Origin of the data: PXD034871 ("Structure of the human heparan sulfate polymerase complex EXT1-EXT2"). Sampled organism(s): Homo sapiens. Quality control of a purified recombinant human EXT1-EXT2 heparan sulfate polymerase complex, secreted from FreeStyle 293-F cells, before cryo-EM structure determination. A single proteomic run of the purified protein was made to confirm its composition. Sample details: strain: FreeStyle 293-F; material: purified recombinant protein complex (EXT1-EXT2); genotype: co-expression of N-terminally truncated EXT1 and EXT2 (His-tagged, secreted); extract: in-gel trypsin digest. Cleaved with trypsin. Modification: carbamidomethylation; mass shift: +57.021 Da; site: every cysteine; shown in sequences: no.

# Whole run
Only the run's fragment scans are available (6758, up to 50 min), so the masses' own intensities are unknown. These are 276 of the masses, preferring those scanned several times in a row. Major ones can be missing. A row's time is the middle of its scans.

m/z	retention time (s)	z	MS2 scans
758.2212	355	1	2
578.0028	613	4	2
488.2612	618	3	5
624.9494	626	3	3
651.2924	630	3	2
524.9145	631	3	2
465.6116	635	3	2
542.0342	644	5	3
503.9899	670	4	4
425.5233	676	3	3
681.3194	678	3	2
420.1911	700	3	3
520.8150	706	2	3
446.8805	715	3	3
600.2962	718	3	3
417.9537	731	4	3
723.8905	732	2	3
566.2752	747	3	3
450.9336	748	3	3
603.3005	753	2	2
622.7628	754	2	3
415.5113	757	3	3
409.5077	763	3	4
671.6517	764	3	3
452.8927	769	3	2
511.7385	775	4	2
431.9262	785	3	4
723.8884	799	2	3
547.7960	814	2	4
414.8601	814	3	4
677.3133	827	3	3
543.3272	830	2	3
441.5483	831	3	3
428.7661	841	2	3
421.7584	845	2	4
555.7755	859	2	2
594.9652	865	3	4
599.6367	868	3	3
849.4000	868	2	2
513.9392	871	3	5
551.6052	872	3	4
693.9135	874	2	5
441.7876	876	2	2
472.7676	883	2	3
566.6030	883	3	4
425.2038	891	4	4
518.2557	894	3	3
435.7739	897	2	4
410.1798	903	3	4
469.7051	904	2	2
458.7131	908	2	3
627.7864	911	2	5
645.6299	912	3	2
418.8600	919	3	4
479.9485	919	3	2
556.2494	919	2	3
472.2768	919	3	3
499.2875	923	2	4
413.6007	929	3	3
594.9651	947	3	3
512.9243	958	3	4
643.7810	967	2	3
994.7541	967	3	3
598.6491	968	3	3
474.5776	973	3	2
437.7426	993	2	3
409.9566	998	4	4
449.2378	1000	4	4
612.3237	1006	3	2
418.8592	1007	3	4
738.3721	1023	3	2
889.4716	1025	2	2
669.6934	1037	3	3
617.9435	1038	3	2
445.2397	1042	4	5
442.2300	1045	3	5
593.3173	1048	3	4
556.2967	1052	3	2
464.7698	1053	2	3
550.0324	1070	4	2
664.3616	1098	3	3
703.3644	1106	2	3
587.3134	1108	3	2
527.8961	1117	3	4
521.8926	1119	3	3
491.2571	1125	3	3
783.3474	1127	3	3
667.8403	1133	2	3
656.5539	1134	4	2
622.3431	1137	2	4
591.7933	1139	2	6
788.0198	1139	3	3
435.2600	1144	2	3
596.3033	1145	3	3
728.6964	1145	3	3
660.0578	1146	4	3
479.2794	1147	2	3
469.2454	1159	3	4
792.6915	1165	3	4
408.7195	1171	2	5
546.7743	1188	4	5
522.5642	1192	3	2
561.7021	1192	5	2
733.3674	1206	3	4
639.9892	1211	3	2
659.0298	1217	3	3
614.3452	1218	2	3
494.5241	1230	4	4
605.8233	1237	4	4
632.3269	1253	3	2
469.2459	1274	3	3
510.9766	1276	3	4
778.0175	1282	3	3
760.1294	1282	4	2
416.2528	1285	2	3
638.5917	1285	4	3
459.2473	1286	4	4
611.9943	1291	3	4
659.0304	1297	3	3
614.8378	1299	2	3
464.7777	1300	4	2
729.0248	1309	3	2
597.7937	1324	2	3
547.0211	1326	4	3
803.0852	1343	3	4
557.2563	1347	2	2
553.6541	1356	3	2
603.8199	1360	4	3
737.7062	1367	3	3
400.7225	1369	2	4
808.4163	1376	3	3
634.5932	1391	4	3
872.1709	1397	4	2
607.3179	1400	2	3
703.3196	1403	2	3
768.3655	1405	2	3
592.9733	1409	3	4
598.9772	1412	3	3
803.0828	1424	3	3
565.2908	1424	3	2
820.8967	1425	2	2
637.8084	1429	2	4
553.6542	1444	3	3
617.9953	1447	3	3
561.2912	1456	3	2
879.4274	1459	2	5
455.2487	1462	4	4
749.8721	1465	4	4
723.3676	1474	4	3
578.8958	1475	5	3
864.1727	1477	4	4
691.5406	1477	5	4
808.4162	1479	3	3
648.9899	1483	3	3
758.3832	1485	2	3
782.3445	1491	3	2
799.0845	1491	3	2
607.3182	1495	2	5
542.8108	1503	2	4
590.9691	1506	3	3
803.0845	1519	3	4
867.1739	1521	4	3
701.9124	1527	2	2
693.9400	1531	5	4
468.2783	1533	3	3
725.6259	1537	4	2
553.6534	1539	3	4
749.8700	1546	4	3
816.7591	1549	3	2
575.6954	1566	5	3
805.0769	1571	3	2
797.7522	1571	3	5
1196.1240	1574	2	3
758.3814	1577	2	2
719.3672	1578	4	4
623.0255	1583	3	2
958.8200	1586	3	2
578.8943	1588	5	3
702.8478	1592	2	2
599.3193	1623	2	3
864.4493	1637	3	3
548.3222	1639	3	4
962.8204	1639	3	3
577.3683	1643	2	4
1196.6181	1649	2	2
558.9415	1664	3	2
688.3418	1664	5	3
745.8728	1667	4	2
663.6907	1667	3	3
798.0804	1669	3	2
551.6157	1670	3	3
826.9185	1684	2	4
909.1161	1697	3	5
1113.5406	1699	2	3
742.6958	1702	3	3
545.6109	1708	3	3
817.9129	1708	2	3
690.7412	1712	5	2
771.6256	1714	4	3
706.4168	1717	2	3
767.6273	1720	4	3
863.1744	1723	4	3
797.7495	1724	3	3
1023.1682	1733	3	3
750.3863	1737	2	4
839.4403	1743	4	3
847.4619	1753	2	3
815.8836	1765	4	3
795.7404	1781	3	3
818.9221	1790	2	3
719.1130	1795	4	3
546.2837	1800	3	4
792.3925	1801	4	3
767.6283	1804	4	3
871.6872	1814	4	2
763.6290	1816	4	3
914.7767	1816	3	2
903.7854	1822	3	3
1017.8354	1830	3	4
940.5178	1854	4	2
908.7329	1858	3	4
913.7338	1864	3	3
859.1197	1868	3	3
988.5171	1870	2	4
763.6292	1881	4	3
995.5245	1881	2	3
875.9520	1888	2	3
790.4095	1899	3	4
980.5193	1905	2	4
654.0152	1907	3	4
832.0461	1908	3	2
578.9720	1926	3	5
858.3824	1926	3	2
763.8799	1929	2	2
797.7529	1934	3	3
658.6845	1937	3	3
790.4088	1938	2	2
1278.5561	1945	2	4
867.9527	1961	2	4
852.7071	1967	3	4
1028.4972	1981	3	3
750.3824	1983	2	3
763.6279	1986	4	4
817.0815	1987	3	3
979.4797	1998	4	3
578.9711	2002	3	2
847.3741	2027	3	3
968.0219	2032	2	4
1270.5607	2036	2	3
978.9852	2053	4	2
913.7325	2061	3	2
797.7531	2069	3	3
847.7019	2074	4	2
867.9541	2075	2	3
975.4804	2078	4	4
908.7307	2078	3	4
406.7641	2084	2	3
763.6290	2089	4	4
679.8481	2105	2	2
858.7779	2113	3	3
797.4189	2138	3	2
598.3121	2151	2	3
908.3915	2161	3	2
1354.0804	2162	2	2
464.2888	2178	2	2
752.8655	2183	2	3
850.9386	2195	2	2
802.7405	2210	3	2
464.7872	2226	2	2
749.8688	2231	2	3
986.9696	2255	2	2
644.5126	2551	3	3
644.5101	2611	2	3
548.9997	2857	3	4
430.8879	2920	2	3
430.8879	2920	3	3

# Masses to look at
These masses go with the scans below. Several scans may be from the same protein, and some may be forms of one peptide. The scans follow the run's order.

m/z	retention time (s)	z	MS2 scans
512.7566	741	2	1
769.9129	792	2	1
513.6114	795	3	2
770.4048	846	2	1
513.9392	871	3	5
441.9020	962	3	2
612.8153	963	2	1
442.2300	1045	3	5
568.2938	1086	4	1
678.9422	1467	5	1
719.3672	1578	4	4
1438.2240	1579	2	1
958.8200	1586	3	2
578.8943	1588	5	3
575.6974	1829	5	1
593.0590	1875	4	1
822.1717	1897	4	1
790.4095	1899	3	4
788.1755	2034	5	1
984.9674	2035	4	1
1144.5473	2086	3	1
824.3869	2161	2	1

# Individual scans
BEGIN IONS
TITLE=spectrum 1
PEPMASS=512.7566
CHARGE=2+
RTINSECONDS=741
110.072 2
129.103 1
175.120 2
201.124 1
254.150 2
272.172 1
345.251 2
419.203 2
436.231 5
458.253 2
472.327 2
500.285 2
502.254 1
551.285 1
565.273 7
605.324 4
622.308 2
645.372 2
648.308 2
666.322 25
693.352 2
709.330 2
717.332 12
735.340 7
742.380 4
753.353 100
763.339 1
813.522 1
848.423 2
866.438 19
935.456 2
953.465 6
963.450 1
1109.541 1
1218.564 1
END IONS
Marked peaks:
m/z 175.12: y1
m/z 201.12: internal SI
m/z 254.15: b3-18
m/z 419.20: y3-17
m/z 436.23: y3
m/z 565.27: y4
m/z 648.31: y5-18
m/z 666.32: y5
m/z 735.34: y6-18
m/z 753.35: y6
m/z 848.42: y7-18
m/z 866.44: y7
m/z 935.46: y8-18
m/z 953.47: y8
Assignment: ASISTENFR, 99%
Protein: Exostosin-1 (EXT1, Q16394)

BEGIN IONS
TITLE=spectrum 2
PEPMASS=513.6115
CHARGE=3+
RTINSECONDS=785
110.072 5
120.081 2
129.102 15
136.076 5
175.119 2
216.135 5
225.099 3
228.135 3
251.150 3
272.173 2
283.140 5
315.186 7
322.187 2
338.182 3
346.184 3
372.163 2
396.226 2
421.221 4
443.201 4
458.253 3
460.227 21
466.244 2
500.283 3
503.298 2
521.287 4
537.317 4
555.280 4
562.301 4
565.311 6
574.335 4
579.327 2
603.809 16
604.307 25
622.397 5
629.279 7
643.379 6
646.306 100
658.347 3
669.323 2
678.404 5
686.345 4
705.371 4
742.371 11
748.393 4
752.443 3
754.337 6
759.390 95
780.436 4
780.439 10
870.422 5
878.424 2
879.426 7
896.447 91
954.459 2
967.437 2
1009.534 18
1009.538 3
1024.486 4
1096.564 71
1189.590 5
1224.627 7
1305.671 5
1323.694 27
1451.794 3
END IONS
Marked peaks:
m/z 110.07: imm(H)
m/z 175.12: y1
m/z 216.14: b2
m/z 228.14: internal VQ
m/z 251.15: internal LH
m/z 338.18: internal SLH
m/z 346.18: y3
m/z 443.20: y4-17
m/z 460.23: y4
m/z 466.24: internal QSLH
m/z 603.81: y10-18^2
m/z 604.31: y10-17^2
m/z 629.28: y5-17
m/z 643.38: b6
m/z 646.31: y5
m/z 742.37: y6-17
m/z 752.44: a7
m/z 759.39: y6
m/z 780.44: b7
m/z 879.43: y7-17
m/z 896.45: y7
m/z 1009.53: y8
m/z 1096.56: y9
m/z 1224.63: y10
m/z 1323.69: y11
m/z 1451.79: y12
Assignment: SKVQSLHLWNNGR, 99%
Protein: Exostosin-1 (EXT1, Q16394)

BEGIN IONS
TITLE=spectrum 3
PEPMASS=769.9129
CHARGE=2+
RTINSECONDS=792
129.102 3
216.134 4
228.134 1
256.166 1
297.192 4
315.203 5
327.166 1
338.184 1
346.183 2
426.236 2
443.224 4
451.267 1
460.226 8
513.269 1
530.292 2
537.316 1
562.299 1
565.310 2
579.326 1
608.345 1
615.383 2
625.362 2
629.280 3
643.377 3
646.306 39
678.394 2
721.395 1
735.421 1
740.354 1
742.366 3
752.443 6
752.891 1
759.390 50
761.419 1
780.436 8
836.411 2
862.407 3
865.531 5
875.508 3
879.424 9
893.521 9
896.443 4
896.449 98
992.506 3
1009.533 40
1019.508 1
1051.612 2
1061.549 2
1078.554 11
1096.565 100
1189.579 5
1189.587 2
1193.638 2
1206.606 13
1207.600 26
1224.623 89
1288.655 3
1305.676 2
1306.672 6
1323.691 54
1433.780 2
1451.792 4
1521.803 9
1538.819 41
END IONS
Same neutral mass as scan 2, at another charge and at about the same time. The peaks in common include that scan's y5, y6, y7, y8, y9, y10, y11 and y12.
Marked peaks:
m/z 216.13: b2
m/z 228.13: internal VQ
m/z 297.19: b3-18
m/z 315.20: b3
m/z 338.18: internal SLH
m/z 346.18: y3
m/z 426.24: b4-17
m/z 451.27: internal SLHL
m/z 460.23: y4
m/z 513.27: b5-17
m/z 530.29: b5
m/z 615.38: a6
m/z 625.36: b6-18
m/z 629.28: y5-17
m/z 643.38: b6
m/z 646.31: y5
m/z 742.37: y6-17
m/z 752.44: a7
m/z 759.39: y6
m/z 780.44: b7
m/z 865.53: a8
m/z 875.51: b8-18
m/z 879.42: y7-17
m/z 893.52: b8
m/z 896.45: y7
m/z 992.51: y8-17
m/z 1009.53: y8
m/z 1078.55: y9-18
m/z 1096.57: y9
m/z 1193.64: b10
m/z 1206.61: y10-18
m/z 1207.60: y10-17
m/z 1224.62: y10
m/z 1305.68: y11-18
m/z 1306.67: y11-17
m/z 1323.69: y11
m/z 1433.78: y12-18
m/z 1451.79: y12
m/z 1538.82: prec
Assignment: SKVQSLHLWNNGR, 99%
Protein: Exostosin-1 (EXT1, Q16394)

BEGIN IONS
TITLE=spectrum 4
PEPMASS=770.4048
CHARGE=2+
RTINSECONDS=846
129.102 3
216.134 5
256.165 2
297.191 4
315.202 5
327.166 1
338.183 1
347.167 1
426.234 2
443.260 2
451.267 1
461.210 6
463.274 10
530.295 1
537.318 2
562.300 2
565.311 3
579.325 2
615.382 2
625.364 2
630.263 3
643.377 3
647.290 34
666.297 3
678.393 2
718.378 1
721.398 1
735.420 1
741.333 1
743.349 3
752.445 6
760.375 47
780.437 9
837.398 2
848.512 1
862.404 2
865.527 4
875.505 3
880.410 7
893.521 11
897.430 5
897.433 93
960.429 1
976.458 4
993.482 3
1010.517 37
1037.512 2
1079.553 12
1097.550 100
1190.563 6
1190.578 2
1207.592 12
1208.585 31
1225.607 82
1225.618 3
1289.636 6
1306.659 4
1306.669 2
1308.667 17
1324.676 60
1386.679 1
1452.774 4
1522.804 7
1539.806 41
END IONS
Relative to scan 2, this peptide measures about 0.98 Da heavier. Recurring here: that scan's b2, b6 and b7. Shifted by that mass: that scan's y3 to 347.17, y4 to 461.21, y5 to 647.29, y6 to 760.38, y7 to 897.43.
Marked peaks:
m/z 216.13: b2
m/z 297.19: b3-18
m/z 315.20: b3
m/z 338.18: internal SLH
m/z 347.17: y3
m/z 426.23: b4-17
m/z 443.26: b4
m/z 451.27: internal SLHL
m/z 461.21: y4
m/z 530.30: b5
m/z 615.38: a6
m/z 625.36: b6-18
m/z 630.26: y5-17
m/z 643.38: b6
m/z 647.29: y5
m/z 718.38: y12-17^2
m/z 743.35: y6-17
m/z 752.45: a7
m/z 760.38: y6
m/z 780.44: b7
m/z 865.53: a8
m/z 875.51: b8-18
m/z 880.41: y7-17
m/z 893.52: b8
m/z 897.43: y7
m/z 993.48: y8-17
m/z 1010.52: y8
m/z 1097.55: y9
m/z 1207.59: y10-18
m/z 1208.59: y10-17
m/z 1225.61: y10
m/z 1306.67: y11-18
m/z 1308.67: b11
m/z 1324.68: y11
m/z 1452.77: y12
m/z 1539.81: prec
Assignment: SKVQSLHLWNN[Deamidated]GR, 98%
Protein: Exostosin-1 (EXT1, Q16394)

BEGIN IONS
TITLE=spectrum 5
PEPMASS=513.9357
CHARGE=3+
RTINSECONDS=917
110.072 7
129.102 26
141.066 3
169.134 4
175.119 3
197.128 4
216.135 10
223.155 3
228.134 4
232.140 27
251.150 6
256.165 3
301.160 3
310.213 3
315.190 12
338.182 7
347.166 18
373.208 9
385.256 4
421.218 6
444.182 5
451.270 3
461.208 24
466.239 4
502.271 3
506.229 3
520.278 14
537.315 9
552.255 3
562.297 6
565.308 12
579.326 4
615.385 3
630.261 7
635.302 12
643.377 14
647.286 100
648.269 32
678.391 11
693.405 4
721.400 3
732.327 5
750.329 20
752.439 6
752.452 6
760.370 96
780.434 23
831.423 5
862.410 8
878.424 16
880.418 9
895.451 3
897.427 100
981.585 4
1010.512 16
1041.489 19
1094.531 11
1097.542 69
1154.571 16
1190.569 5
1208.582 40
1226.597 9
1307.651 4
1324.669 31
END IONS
Same neutral mass as scan 4, in a different charge state. Recurring here: scan 4's y3, y4, y5, y6, y7, y8, y9 and y11.
Marked peaks:
m/z 110.07: imm(H)
m/z 175.12: y1
m/z 216.14: b2
m/z 223.16: internal LH-28
m/z 228.13: internal VQ
m/z 232.14: y2
m/z 251.15: internal LH
m/z 338.18: internal SLH
m/z 347.17: y3
m/z 444.18: y4-17
m/z 461.21: y4
m/z 466.24: internal QSLH
m/z 630.26: y5-17
m/z 643.38: b6
m/z 647.29: y5
m/z 752.44: a7
m/z 760.37: y6
m/z 780.43: b7
m/z 897.43: y7
m/z 1010.51: y8
m/z 1097.54: y9
m/z 1208.58: y10-17
m/z 1307.65: y11-17
m/z 1324.67: y11
Assignment: SKVQSLHLWNN[Deamidated]GR, 90%
Protein: Exostosin-1 (EXT1, Q16394)

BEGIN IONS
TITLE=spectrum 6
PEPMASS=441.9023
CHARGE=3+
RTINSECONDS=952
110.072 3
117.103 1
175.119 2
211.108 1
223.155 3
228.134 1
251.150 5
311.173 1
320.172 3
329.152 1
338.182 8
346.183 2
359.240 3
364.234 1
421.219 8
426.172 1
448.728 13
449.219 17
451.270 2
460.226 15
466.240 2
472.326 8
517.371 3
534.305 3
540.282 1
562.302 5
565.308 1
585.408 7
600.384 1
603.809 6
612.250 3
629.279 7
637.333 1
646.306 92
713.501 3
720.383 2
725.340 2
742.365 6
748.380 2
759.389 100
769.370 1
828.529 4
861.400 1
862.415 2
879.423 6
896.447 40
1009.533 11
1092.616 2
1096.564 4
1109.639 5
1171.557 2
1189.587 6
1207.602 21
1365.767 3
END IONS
Compared with scan 3, the neutral mass is about 215.13 Da lighter. Shared peaks include scan 3's y3, y4, y5, y6, y7, y8 and y9. Shifted by that mass: scan 3's b7 to 565.31 (b5 here).
Marked peaks:
m/z 110.07: imm(H)
m/z 175.12: y1
m/z 211.11: b2-17
m/z 223.16: internal LH-28
m/z 228.13: b2
m/z 251.15: internal LH
m/z 320.17: internal SLH-18
m/z 338.18: internal SLH
m/z 346.18: y3
m/z 364.23: internal LHL
m/z 448.73: y7^2
m/z 460.23: y4
m/z 466.24: internal QSLH
m/z 565.31: b5
m/z 603.81: y10-18^2
m/z 629.28: y5-17
m/z 646.31: y5
m/z 742.37: y6-17
m/z 759.39: y6
m/z 879.42: y7-17
m/z 896.45: y7
m/z 1009.53: y8
m/z 1096.56: y9
m/z 1207.60: y10-17
Assignment: VQSLHLWNNGR, 99%
Protein: Exostosin-1 (EXT1, Q16394)

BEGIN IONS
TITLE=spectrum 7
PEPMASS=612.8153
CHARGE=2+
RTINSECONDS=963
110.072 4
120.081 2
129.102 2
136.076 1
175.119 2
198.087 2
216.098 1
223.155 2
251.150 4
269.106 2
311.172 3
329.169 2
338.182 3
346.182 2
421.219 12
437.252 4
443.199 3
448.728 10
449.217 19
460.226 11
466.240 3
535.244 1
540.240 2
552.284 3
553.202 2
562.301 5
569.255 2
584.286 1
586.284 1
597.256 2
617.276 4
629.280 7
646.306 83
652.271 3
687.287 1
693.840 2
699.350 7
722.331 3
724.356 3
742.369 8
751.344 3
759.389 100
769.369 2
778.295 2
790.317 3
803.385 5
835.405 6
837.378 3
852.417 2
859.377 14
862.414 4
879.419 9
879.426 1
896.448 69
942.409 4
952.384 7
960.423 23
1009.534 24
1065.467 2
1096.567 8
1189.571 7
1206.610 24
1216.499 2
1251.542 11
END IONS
Compared with scan 6, this peptide measures about 99.07 Da lighter. The peaks in common include scan 6's y3, y4, y5, y6, y7, y7^2, y8 and y9. Shifted by that mass: that scan's b5 to 466.24 (b4 here).
Marked peaks:
m/z 110.07: imm(H)
m/z 175.12: y1
m/z 198.09: b2-18
m/z 216.10: b2
m/z 223.16: internal LH-28
m/z 251.15: internal LH
m/z 311.17: b3-18
m/z 338.18: internal SLH
m/z 346.18: y3
m/z 443.20: y4-17
m/z 448.73: y7^2
m/z 449.22: b4-17
m/z 460.23: y4
m/z 466.24: b4
m/z 562.30: b5-17
m/z 629.28: y5-17
m/z 646.31: y5
m/z 742.37: y6-17
m/z 759.39: y6
m/z 862.41: b7-17
m/z 879.42: y7-17
m/z 896.45: y7
m/z 1009.53: y8
m/z 1096.57: y9
Assignment: QSLHLWNNGR, 99%
Protein: Exostosin-1 (EXT1, Q16394)

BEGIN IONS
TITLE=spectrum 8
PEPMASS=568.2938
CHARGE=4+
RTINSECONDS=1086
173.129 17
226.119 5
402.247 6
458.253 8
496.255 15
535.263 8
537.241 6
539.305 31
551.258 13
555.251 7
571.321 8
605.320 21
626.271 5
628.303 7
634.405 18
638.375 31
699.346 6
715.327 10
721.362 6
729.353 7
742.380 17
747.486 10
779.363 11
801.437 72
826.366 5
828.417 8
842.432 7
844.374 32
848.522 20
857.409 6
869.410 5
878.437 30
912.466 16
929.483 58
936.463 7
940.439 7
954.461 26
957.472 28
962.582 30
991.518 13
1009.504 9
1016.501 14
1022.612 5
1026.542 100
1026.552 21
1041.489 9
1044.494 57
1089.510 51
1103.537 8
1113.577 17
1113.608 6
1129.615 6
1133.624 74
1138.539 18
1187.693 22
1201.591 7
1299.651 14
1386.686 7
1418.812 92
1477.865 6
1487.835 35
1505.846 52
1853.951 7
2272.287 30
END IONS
Marked peaks:
m/z 173.13: a2
m/z 402.25: y3
m/z 539.31: y4
m/z 605.32: y10-17^2
m/z 638.38: y5
m/z 699.35: b18^3
m/z 801.44: y6
m/z 857.41: b15-18^2
m/z 912.47: y7-17
m/z 929.48: y7
m/z 1009.50: y8-17
m/z 1016.50: a9
m/z 1026.55: y8
m/z 1044.49: b9
m/z 1113.58: y9
m/z 1853.95: y15
Assignment: SLDTLDRDQLSPQYVHNLR, 99%
Protein: Exostosin-1 (EXT1, Q16394)

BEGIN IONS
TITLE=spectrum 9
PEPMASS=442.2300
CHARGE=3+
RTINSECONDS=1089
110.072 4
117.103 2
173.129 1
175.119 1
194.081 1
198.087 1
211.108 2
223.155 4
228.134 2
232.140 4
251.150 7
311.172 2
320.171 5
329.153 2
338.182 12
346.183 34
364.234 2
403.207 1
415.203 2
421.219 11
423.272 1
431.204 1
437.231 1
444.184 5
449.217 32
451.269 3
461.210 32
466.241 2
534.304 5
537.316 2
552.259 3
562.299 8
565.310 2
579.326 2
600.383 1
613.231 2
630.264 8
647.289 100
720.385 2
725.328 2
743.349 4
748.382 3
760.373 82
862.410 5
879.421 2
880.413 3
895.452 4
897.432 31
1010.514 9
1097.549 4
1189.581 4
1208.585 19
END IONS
Compared with scan 6, the neutral mass is about 0.98 Da heavier. Shared peaks include that scan's b2, b5, y1 and y3. Moved by the same mass, divided by the ion's charge: scan 6's y4 to 461.21, y5 to 647.29, y6 to 760.37, y7 to 897.43, y7^2 to 449.22.
Marked peaks:
m/z 110.07: imm(H)
m/z 175.12: y1
m/z 211.11: b2-17
m/z 223.16: internal LH-28
m/z 228.13: b2
m/z 232.14: y2
m/z 251.15: internal LH
m/z 320.17: internal SLH-18
m/z 329.15: y3-17
m/z 338.18: internal SLH
m/z 346.18: y3
m/z 364.23: internal LHL
m/z 437.23: internal HLW
m/z 444.18: y4-17
m/z 449.22: y7^2
m/z 451.27: internal SLHL
m/z 461.21: y4
m/z 466.24: internal QSLH
m/z 537.32: a5
m/z 552.26: internal HLWN[Deamidated]
m/z 565.31: b5
m/z 630.26: y5-17
m/z 647.29: y5
m/z 743.35: y6-17
m/z 760.37: y6
m/z 880.41: y7-17
m/z 897.43: y7
m/z 1010.51: y8
m/z 1097.55: y9
m/z 1208.59: y10-17
Assignment: VQSLHLWN[Deamidated]NGR, 98%
Protein: Exostosin-1 (EXT1, Q16394)

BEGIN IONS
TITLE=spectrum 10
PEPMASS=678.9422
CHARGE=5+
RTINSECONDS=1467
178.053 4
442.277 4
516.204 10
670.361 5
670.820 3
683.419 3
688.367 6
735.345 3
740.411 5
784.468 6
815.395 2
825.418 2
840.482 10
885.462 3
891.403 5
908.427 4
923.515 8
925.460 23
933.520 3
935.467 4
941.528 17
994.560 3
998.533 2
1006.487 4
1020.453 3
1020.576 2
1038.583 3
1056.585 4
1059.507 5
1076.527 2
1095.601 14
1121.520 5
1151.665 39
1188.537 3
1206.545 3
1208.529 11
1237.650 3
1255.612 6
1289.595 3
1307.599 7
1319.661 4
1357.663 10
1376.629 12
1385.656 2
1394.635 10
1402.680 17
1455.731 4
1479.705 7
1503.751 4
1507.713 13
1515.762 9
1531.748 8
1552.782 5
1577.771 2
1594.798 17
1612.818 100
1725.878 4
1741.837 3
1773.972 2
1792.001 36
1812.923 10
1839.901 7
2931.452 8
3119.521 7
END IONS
Marked peaks:
m/z 688.37: internal PLFSKD
m/z 908.43: y8-17
m/z 925.46: y8
m/z 1006.49: b9
m/z 1255.61: y11
m/z 1385.66: y12-17
m/z 1402.68: y12
m/z 1515.76: y13
m/z 1594.80: y14-18
m/z 1612.82: y14
m/z 1812.92: y16
m/z 2931.45: y25
m/z 3119.52: y27
Assignment: ASISTENFRPNFDVSIPLFSKDH[Oxidation]PRTGGER, 20%; ASISTENFRPNFDVSIPLFSKDHP[Oxidation]RTGGER, 15%; something else, 65%
Same sequence; the site is what is uncertain.
Protein: Exostosin-1 (EXT1, Q16394), if the peptide is right

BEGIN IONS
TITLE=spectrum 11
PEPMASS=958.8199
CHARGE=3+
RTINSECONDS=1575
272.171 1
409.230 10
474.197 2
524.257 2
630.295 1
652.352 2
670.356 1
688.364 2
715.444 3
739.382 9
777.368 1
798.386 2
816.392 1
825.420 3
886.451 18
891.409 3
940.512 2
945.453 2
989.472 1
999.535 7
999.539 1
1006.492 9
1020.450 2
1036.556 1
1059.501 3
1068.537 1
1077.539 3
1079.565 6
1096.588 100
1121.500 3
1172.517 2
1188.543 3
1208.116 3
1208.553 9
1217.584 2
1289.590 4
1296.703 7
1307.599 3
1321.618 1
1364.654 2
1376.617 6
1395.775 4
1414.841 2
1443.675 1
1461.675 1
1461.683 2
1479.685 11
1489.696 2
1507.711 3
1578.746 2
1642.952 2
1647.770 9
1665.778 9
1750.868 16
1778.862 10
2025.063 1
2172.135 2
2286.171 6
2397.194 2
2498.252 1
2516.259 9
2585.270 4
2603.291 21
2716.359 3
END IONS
Relative to scan 1, this peptide measures about 1849.94 Da heavier. Moved by the same mass: scan 1's y1 to 2025.06 (y17 here), y3 to 2286.17 (y19 here), y5 to 2516.26 (y21 here), y7 to 2716.36 (y23 here).
Marked peaks:
m/z 272.17: y2
m/z 409.23: y3
m/z 474.20: internal PNFD
m/z 524.26: y4
m/z 652.35: y5
m/z 688.36: internal PLFSKD
m/z 739.38: y6
m/z 886.45: y7
m/z 989.47: b9-17
m/z 999.54: y8
m/z 1006.49: b9
m/z 1068.54: b19^2
m/z 1079.57: y9-17
m/z 1096.59: y9
m/z 1208.12: y20^2
m/z 1217.58: b11
m/z 1296.70: y11
m/z 1364.65: b12
m/z 1395.78: y12
m/z 1461.68: b13-18
m/z 1479.69: b13
m/z 1578.75: b14
m/z 1647.77: b15-18
m/z 1665.78: b15
m/z 1750.87: a16
m/z 1778.86: b16
m/z 2025.06: y17
m/z 2172.14: y18
m/z 2286.17: y19
m/z 2397.19: y20-18
m/z 2498.25: y21-18
m/z 2516.26: y21
m/z 2585.27: b23-18
m/z 2603.29: b23
m/z 2716.36: y23
Assignment: ASISTENFRPNFDVSIPLFSKDHPR, 99%
Protein: Exostosin-1 (EXT1, Q16394)

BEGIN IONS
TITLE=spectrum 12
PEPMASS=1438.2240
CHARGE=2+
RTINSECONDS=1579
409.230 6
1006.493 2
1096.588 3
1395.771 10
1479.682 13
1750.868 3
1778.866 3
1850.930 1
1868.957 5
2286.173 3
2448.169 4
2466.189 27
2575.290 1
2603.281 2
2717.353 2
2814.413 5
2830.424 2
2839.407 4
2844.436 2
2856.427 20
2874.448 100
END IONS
Marked peaks:
m/z 409.23: y3
m/z 1006.49: b9
m/z 1096.59: y9
m/z 1395.77: y12
m/z 1479.68: b13
m/z 1750.87: a16
m/z 1778.87: b16
m/z 1868.96: y16
m/z 2286.17: y19
m/z 2575.29: a23
m/z 2603.28: b23
m/z 2874.45: prec
Assignment: ASISTENFRPNFDVSIPLFSKDHPR isolated at M+1, 90%
Protein: Exostosin-1 (EXT1, Q16394)

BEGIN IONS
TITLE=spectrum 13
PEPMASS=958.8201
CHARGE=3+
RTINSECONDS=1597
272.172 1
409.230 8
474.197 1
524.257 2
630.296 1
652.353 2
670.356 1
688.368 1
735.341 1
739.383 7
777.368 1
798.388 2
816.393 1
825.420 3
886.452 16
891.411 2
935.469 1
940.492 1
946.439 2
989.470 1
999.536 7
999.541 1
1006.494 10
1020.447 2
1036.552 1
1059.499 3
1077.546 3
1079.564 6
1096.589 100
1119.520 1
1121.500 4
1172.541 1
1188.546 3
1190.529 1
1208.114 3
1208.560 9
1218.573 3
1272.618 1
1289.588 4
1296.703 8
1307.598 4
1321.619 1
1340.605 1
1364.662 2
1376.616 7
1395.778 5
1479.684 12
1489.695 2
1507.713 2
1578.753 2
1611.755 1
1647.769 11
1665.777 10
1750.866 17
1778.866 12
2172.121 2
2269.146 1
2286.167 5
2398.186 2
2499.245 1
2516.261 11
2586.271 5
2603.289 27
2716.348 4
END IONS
The same precursor as scan 11 and at about the same time. Recurring here: that scan's y8, y9, y11, y12, y18, y19, y20^2 and y21.
Marked peaks:
m/z 272.17: y2
m/z 409.23: y3
m/z 474.20: internal PNFD
m/z 524.26: y4
m/z 652.35: y5
m/z 688.37: internal PLFSKD
m/z 739.38: y6
m/z 886.45: y7
m/z 989.47: b9-17
m/z 999.54: y8
m/z 1006.49: b9
m/z 1079.56: y9-17
m/z 1096.59: y9
m/z 1208.11: y20^2
m/z 1296.70: y11
m/z 1364.66: b12
m/z 1395.78: y12
m/z 1479.68: b13
m/z 1578.75: b14
m/z 1647.77: b15-18
m/z 1665.78: b15
m/z 1750.87: a16
m/z 1778.87: b16
m/z 2172.12: y18
m/z 2269.15: y19-17
m/z 2286.17: y19
m/z 2398.19: y20-17
m/z 2499.25: y21-17
m/z 2516.26: y21
m/z 2586.27: b23-17
m/z 2603.29: b23
Assignment: ASISTENFRPNFDVSIPLFSKDHPR, 99%
Protein: Exostosin-1 (EXT1, Q16394)

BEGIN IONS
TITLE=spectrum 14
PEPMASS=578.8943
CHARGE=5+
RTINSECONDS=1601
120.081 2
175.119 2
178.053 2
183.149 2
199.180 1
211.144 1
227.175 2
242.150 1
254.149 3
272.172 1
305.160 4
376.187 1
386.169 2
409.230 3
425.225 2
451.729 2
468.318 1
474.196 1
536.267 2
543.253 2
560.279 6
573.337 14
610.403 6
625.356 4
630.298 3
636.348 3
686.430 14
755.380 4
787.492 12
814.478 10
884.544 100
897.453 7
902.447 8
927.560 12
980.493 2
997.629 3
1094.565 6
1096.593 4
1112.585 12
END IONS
Marked peaks:
m/z 120.08: imm(F)
m/z 175.12: y1
m/z 254.15: b3-18
m/z 272.17: y2
m/z 409.23: y10^3
m/z 425.23: y3
m/z 451.73: y7^2
m/z 755.38: y6
m/z 902.45: y7
m/z 1094.57: y18^2
m/z 1112.59: y9
Assignment: ASISTENFRPNFDVSIPLFSKDH[Oxidation]PR, 35%; something else, 65%
Protein: Exostosin-1 (EXT1, Q16394), if the peptide is right

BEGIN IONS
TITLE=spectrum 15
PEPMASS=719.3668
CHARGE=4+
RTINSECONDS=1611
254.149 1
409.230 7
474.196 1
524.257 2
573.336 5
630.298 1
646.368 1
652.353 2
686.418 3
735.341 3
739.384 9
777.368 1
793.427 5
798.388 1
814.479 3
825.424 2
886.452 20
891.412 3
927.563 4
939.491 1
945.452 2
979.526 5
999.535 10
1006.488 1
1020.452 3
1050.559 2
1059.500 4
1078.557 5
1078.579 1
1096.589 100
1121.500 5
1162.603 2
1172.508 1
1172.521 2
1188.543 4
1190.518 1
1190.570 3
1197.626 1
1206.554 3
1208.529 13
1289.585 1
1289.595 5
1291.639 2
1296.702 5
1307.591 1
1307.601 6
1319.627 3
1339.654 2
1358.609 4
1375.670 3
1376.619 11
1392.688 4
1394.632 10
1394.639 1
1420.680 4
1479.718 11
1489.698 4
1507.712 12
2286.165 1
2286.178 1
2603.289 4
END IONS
Same neutral mass as scan 11, at another charge. Recurring here: scan 11's y4, y5, y6, y7, y8, y9, y11 and y19.
Marked peaks:
m/z 254.15: b3-18
m/z 409.23: y3
m/z 474.20: internal PNFD
m/z 524.26: y4
m/z 573.34: internal PLFSK
m/z 652.35: y5
m/z 739.38: y6
m/z 886.45: y7
m/z 999.54: y8
m/z 1006.49: b9
m/z 1078.58: y9-18
m/z 1096.59: y9
m/z 1296.70: y11
m/z 2286.18: y19
m/z 2603.29: b23
Assignment: ASISTENFRPNFDVSIPLFSKDHPR, 90%
Protein: Exostosin-1 (EXT1, Q16394)

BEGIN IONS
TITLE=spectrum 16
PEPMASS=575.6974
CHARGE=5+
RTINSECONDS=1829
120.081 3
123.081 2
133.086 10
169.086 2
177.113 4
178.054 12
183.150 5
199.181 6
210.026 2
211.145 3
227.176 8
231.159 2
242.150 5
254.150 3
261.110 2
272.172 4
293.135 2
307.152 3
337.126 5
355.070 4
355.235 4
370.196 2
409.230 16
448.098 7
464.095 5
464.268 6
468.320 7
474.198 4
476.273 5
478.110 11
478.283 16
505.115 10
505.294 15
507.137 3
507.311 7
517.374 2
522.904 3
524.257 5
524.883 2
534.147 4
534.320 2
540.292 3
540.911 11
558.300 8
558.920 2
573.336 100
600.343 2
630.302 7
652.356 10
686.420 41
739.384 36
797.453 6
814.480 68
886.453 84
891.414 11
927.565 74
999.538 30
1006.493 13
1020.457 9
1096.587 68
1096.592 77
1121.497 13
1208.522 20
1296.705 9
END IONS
Same neutral mass as scan 13, in a different charge state, but 4 min later. Recurring here: that scan's y3, y4, y5, y6, y7, y8, y9 and y11.
Marked peaks:
m/z 120.08: imm(F)
m/z 254.15: b3-18
m/z 272.17: y2
m/z 370.20: y6^2
m/z 409.23: y3
m/z 474.20: internal PNFD
m/z 524.26: y4
m/z 573.34: internal PLFSK
m/z 652.36: y5
m/z 739.38: y6
m/z 886.45: y7
m/z 999.54: y8
m/z 1006.49: b9
m/z 1096.59: y9
m/z 1296.71: y11
Assignment: ASISTENFRPNFDVSIPLFSKDHPR, 90%
Protein: Exostosin-1 (EXT1, Q16394)

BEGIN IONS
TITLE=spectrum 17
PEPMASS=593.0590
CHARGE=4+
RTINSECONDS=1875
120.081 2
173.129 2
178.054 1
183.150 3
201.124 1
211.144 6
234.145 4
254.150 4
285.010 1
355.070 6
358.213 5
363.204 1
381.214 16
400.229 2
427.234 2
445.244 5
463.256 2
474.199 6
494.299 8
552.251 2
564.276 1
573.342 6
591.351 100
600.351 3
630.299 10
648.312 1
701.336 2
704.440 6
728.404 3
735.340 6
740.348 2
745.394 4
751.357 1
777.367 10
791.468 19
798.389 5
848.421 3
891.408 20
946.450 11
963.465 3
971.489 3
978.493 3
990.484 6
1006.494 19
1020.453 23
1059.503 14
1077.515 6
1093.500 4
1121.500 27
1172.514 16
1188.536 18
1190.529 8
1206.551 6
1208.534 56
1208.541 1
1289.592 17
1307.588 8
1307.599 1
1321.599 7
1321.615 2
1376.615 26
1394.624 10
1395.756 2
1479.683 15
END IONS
Against scan 11, this peptide measures about 505.23 Da lighter. Recurring here: scan 11's b9 and b13. Shifted by that mass: scan 11's y6 to 234.15 (y2 here), y7 to 381.21 (y3 here), y8 to 494.30 (y4 here), y9 to 591.35 (y5 here), y11 to 791.47 (y7 here).
Marked peaks:
m/z 120.08: imm(F)
m/z 234.15: y2
m/z 254.15: b3-18
m/z 358.21: internal PLF
m/z 363.20: y3-18
m/z 381.21: y3
m/z 445.24: internal PLFS
m/z 474.20: internal PNFD
m/z 494.30: y4
m/z 573.34: y5-18
m/z 591.35: y5
m/z 704.44: y6
m/z 740.35: b13^2
m/z 791.47: y7
m/z 1006.49: b9
m/z 1479.68: b13
Assignment: ASISTENFRPNFDVSIPLFSK, 90%
Protein: Exostosin-1 (EXT1, Q16394)

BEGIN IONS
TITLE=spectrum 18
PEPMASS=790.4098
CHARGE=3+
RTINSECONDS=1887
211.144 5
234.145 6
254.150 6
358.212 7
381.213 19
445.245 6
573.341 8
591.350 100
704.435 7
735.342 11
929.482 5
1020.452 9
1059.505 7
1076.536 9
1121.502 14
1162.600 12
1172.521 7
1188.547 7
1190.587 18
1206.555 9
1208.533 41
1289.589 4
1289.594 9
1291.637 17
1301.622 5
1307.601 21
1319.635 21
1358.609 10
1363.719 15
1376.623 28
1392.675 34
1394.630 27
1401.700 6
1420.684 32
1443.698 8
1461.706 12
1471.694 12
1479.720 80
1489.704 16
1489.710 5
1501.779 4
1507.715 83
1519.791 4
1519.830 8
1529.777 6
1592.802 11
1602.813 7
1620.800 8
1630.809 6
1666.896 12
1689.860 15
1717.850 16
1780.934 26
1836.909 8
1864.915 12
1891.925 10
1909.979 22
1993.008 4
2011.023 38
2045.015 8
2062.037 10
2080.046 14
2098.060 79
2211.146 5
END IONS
Same neutral mass as scan 17, at another charge and at about the same time. Recurring here: scan 17's y2, y3, y5 and y6.
Marked peaks:
m/z 234.15: y2
m/z 254.15: b3-18
m/z 358.21: internal PLF
m/z 381.21: y3
m/z 445.25: internal PLFS
m/z 573.34: y5-18
m/z 591.35: y5
m/z 704.44: y6
m/z 1363.72: y12
m/z 1519.83: y13
m/z 1666.90: y14
m/z 1780.93: y15
m/z 1909.98: y16
m/z 1993.01: y17-18
m/z 2011.02: y17
m/z 2080.05: y18-18
m/z 2098.06: y18
m/z 2211.15: y19
Assignment: ASISTENFRPNFDVSIPLFSK, 99%
Protein: Exostosin-1 (EXT1, Q16394)

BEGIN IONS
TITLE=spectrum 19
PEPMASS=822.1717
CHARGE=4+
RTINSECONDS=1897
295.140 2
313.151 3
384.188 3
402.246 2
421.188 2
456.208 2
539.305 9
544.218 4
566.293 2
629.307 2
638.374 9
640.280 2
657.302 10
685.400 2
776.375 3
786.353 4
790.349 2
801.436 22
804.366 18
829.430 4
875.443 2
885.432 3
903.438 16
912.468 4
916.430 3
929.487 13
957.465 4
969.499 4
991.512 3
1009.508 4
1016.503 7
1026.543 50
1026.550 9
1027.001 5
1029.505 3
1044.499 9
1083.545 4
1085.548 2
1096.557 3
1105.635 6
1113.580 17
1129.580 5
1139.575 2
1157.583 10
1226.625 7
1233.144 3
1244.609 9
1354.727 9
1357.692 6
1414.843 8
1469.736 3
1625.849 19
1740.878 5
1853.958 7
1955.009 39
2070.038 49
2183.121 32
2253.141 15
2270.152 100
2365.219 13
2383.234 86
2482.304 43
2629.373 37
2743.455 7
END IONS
Compared with scan 8, the neutral mass is about 1015.51 Da heavier. The peaks in common include scan 8's y3, y4, y5, y6, y7, y8, y9 and y15.
Marked peaks:
m/z 295.14: b3-18
m/z 313.15: b3
m/z 384.19: b4
m/z 402.25: y3
m/z 421.19: internal CLF
m/z 539.31: y4
m/z 544.22: b5
m/z 629.31: a6
m/z 638.37: y5
m/z 640.28: b6-17
m/z 657.30: b6
m/z 776.38: a7
m/z 786.35: b7-18
m/z 801.44: y6
m/z 804.37: b7
m/z 875.44: a8
m/z 885.43: b8-18
m/z 903.44: b8
m/z 912.47: y7-17
m/z 929.49: y7
m/z 969.50: y16-17^2
m/z 1026.55: y8
m/z 1027.00: y17-17^2
m/z 1083.55: y18-17^2
m/z 1085.55: b10-18
m/z 1096.56: y9-17
m/z 1113.58: y9
m/z 1233.14: y21-17^2
m/z 1354.73: y11
m/z 1469.74: y12
m/z 1625.85: y13
m/z 1740.88: y14
m/z 1853.96: y15
m/z 1955.01: y16
m/z 2070.04: y17
m/z 2183.12: y18
m/z 2253.14: y19-17
m/z 2270.15: y19
m/z 2365.22: y20-18
m/z 2383.23: y20
m/z 2482.30: y21
m/z 2629.37: y22
Assignment: PSQACLFVLSLDTLDRDQLSPQYVHNLR, 99%
Protein: Exostosin-1 (EXT1, Q16394)

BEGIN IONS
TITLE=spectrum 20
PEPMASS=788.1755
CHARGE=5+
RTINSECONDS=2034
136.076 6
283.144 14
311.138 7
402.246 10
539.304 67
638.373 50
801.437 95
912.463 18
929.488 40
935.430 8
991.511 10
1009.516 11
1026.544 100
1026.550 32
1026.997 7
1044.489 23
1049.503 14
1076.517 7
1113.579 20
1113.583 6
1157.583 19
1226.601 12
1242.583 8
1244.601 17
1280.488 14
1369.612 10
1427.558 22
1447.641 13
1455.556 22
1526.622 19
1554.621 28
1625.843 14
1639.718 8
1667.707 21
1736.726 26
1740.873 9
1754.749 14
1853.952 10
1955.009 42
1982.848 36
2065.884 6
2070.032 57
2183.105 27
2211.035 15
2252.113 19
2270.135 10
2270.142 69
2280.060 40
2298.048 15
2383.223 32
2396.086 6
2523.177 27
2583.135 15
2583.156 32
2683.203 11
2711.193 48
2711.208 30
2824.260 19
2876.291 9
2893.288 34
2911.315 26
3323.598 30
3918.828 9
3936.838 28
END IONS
Relative to scan 19, the neutral mass is about 651.18 Da heavier. Recurring here: that scan's y13, y14, y15, y16, y17, y18, y19 and y20. Moved by the same mass: scan 19's b7 to 1455.56 (b12 here), b8 to 1554.62 (b13 here).
Marked peaks:
m/z 136.08: imm(Y)
m/z 283.14: a2
m/z 311.14: b2
m/z 402.25: y3
m/z 539.30: y4
m/z 638.37: y5
m/z 801.44: y6
m/z 912.46: y7-17
m/z 929.49: y7
m/z 1009.52: y8-17
m/z 1026.55: y8
m/z 1113.58: y9
m/z 1427.56: a12
m/z 1447.64: b25-17^2
m/z 1455.56: b12
m/z 1526.62: a13
m/z 1554.62: b13
m/z 1625.84: y13
m/z 1639.72: a14
m/z 1667.71: b14
m/z 1736.73: b15-18
m/z 1740.87: y14
m/z 1754.75: b15
m/z 1853.95: y15
m/z 1955.01: y16
m/z 1982.85: b17
m/z 2065.88: b18-18
m/z 2070.03: y17
m/z 2183.11: y18
m/z 2270.14: y19
m/z 2383.22: y20
m/z 2583.14: b22
m/z 2683.20: a23
m/z 2711.19: b23
m/z 2824.26: b24
m/z 2893.29: b25-18
m/z 2911.32: b25
m/z 3936.84: prec
Assignment: FYTSDPSQACLFVLSLDTLDRDQLSPQYVHNLR, carrying a calcium ion in place of two protons (+37.947 Da) at an undetermined site, 90%
Protein: Exostosin-1 (EXT1, Q16394)

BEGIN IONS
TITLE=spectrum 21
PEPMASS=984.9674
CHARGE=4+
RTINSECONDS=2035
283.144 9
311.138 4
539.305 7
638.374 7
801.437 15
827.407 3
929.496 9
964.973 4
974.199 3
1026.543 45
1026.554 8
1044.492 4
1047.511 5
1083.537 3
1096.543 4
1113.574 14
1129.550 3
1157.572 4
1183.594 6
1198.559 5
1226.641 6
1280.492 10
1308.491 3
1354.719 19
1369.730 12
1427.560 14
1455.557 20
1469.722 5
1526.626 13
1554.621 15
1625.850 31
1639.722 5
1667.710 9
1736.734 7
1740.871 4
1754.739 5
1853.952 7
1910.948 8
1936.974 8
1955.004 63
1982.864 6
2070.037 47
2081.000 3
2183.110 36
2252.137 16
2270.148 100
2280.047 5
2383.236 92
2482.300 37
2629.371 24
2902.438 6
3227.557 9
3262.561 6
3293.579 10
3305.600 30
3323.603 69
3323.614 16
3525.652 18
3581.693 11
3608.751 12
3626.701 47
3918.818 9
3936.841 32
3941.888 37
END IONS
Same neutral mass as scan 20, at another charge and at about the same time. Recurring here: that scan's y13, y14, y15, y16, y17, y18, y19 and y20.
Marked peaks:
m/z 283.14: a2
m/z 311.14: b2
m/z 539.31: y4
m/z 638.37: y5
m/z 801.44: y6
m/z 929.50: y7
m/z 1026.54: y8
m/z 1083.54: y18-17^2
m/z 1096.54: y9-17
m/z 1113.57: y9
m/z 1183.59: y20-17^2
m/z 1280.49: a11
m/z 1308.49: b11
m/z 1354.72: y11
m/z 1427.56: a12
m/z 1455.56: b12
m/z 1526.63: a13
m/z 1554.62: b13
m/z 1625.85: y13
m/z 1667.71: b14
m/z 1736.73: b15-18
m/z 1740.87: y14
m/z 1754.74: b15
m/z 1853.95: y15
m/z 1936.97: y16-18
m/z 1955.00: y16
m/z 1982.86: b17
m/z 2070.04: y17
m/z 2183.11: y18
m/z 2252.14: y19-18
m/z 2270.15: y19
m/z 2383.24: y20
m/z 2482.30: y21
m/z 2629.37: y22
m/z 3525.65: y30
m/z 3608.75: y31-18
m/z 3626.70: y31
m/z 3936.84: prec
Assignment: FYTSDPSQACLFVLSLDTLDRDQLSPQYVHNLR + a calcium ion in place of two protons (+37.947 Da) (site open), 90%
Protein: Exostosin-1 (EXT1, Q16394)

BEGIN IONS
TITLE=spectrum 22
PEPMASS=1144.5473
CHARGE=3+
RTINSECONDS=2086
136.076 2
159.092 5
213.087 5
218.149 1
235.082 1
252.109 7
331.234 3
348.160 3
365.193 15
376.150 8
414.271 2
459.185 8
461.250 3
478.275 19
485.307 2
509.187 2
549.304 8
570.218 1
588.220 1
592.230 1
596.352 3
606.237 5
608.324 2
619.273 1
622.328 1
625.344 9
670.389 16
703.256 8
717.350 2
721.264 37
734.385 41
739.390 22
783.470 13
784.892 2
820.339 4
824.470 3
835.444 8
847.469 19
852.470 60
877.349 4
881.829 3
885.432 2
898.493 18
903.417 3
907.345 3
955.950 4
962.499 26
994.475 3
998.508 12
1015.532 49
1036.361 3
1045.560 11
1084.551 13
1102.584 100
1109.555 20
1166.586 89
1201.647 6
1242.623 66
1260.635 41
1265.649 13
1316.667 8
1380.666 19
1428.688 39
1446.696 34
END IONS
Marked peaks:
m/z 136.08: imm(Y)
m/z 159.09: imm(W)
m/z 213.09: internal PD
m/z 218.15: y2
m/z 235.08: b2-17
m/z 252.11: b2
m/z 331.23: y3
m/z 365.19: b3
m/z 376.15: internal PDY
m/z 414.27: y4-64
m/z 461.25: b4-17
m/z 478.28: b4
m/z 485.31: y5-64
m/z 509.19: internal DYTE
m/z 549.30: y5
m/z 606.24: internal PDYTE
m/z 608.32: b5-17
m/z 625.34: b5
m/z 670.39: y7-64
m/z 717.35: y7-17
m/z 721.26: internal PDYTED
m/z 734.39: y7
m/z 739.39: b6
m/z 783.47: y8-64
m/z 835.44: b7-17
m/z 847.47: y8
m/z 852.47: b7
m/z 898.49: y9-64
m/z 962.50: y9
m/z 998.51: b8-17
m/z 1015.53: b8
m/z 1045.56: y10-64
m/z 1084.55: b9-18
m/z 1102.58: y11-64
m/z 1109.56: y10
m/z 1166.59: y11
m/z 1201.65: y12-64
m/z 1242.62: b11-18
m/z 1260.64: b11
m/z 1265.65: y12
m/z 1380.67: y13
m/z 1428.69: b12-18
Assignment: NHLIFNLYSGTWPDYTEDVGFDIGQAM[Oxidation]LAK, 98%
Protein: Exostosin-1 (EXT1, Q16394)

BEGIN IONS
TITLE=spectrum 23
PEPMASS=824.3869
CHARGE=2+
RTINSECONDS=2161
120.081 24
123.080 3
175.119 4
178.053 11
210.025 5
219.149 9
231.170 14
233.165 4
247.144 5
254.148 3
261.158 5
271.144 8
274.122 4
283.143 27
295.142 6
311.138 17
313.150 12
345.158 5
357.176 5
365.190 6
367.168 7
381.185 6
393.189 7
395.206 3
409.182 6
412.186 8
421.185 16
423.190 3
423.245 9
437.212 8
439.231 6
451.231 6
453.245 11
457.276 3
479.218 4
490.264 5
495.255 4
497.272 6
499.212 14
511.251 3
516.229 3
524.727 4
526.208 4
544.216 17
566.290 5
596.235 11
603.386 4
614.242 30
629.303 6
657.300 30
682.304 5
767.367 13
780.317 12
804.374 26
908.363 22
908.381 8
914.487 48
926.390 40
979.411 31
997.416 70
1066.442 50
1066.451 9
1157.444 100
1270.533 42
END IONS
Marked peaks:
m/z 120.08: imm(F)
m/z 219.15: internal FV-28
m/z 231.17: y2
m/z 233.17: internal LF-28
m/z 247.14: internal FV
m/z 261.16: internal LF
m/z 274.12: internal CL
m/z 283.14: a2
m/z 311.14: b2
m/z 313.15: internal PSQ
m/z 345.16: internal ACL
m/z 412.19: b3
m/z 421.19: internal CLF
m/z 499.21: b4
m/z 544.22: internal PSQAC
m/z 596.24: b5-18
m/z 614.24: b5
m/z 657.30: internal PSQACL
m/z 780.32: b7-18
m/z 908.38: b8-18
m/z 926.39: b8
m/z 979.41: b9-18
m/z 997.42: b9
m/z 1157.44: b10
m/z 1270.53: b11
Assignment: FYTSDPSQACLFVL, 99%
Protein: Exostosin-1 (EXT1, Q16394)

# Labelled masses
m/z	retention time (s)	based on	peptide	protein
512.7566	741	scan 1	ASISTENFR	EXT1
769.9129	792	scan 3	SKVQSLHLWNNGR	EXT1
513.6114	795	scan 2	SKVQSLHLWNNGR	EXT1
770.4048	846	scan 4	SKVQSLHLWNN[Deamidated]GR	EXT1
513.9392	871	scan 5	SKVQSLHLWNN[Deamidated]GR	EXT1
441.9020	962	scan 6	VQSLHLWNNGR	EXT1
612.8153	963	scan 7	QSLHLWNNGR	EXT1
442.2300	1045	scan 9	VQSLHLWN[Deamidated]NGR	EXT1
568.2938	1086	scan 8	SLDTLDRDQLSPQYVHNLR	EXT1
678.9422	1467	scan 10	ASISTENFRPNFDVSIPLFSKDH[Oxidation]PRTGGER (only a guess)	EXT1, if the peptide is right
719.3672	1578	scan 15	ASISTENFRPNFDVSIPLFSKDHPR	EXT1
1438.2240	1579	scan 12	ASISTENFRPNFDVSIPLFSKDHPR isolated at M+1	EXT1
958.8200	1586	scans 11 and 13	ASISTENFRPNFDVSIPLFSKDHPR	EXT1
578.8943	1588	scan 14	ASISTENFRPNFDVSIPLFSKDH[Oxidation]PR (only a guess)	EXT1, if the peptide is right
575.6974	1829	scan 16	ASISTENFRPNFDVSIPLFSKDHPR	EXT1
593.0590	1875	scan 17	ASISTENFRPNFDVSIPLFSK	EXT1
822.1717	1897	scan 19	PSQACLFVLSLDTLDRDQLSPQYVHNLR	EXT1
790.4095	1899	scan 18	ASISTENFRPNFDVSIPLFSK	EXT1
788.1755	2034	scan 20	FYTSDPSQACLFVLSLDTLDRDQLSPQYVHNLR with a calcium ion in place of two protons (+37.947 Da); the site is not settled	EXT1
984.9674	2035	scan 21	FYTSDPSQACLFVLSLDTLDRDQLSPQYVHNLR plus a calcium ion in place of two protons (+37.947 Da), site not determined	EXT1
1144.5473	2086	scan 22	NHLIFNLYSGTWPDYTEDVGFDIGQAM[Oxidation]LAK	EXT1
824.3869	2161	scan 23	FYTSDPSQACLFVL	EXT1

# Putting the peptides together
- Scans 1, 2, 3, 4, 5, 6, 7, 8, 9, 11, 12, 13, 15, 16, 17, 18, 19, 20, 21, 22 and 23: 11 peptides of Exostosin-1 (EXT1, Q16394). These scans cover residues 143-243 of its 746 residues. Scans 10 and 14 may belong here too.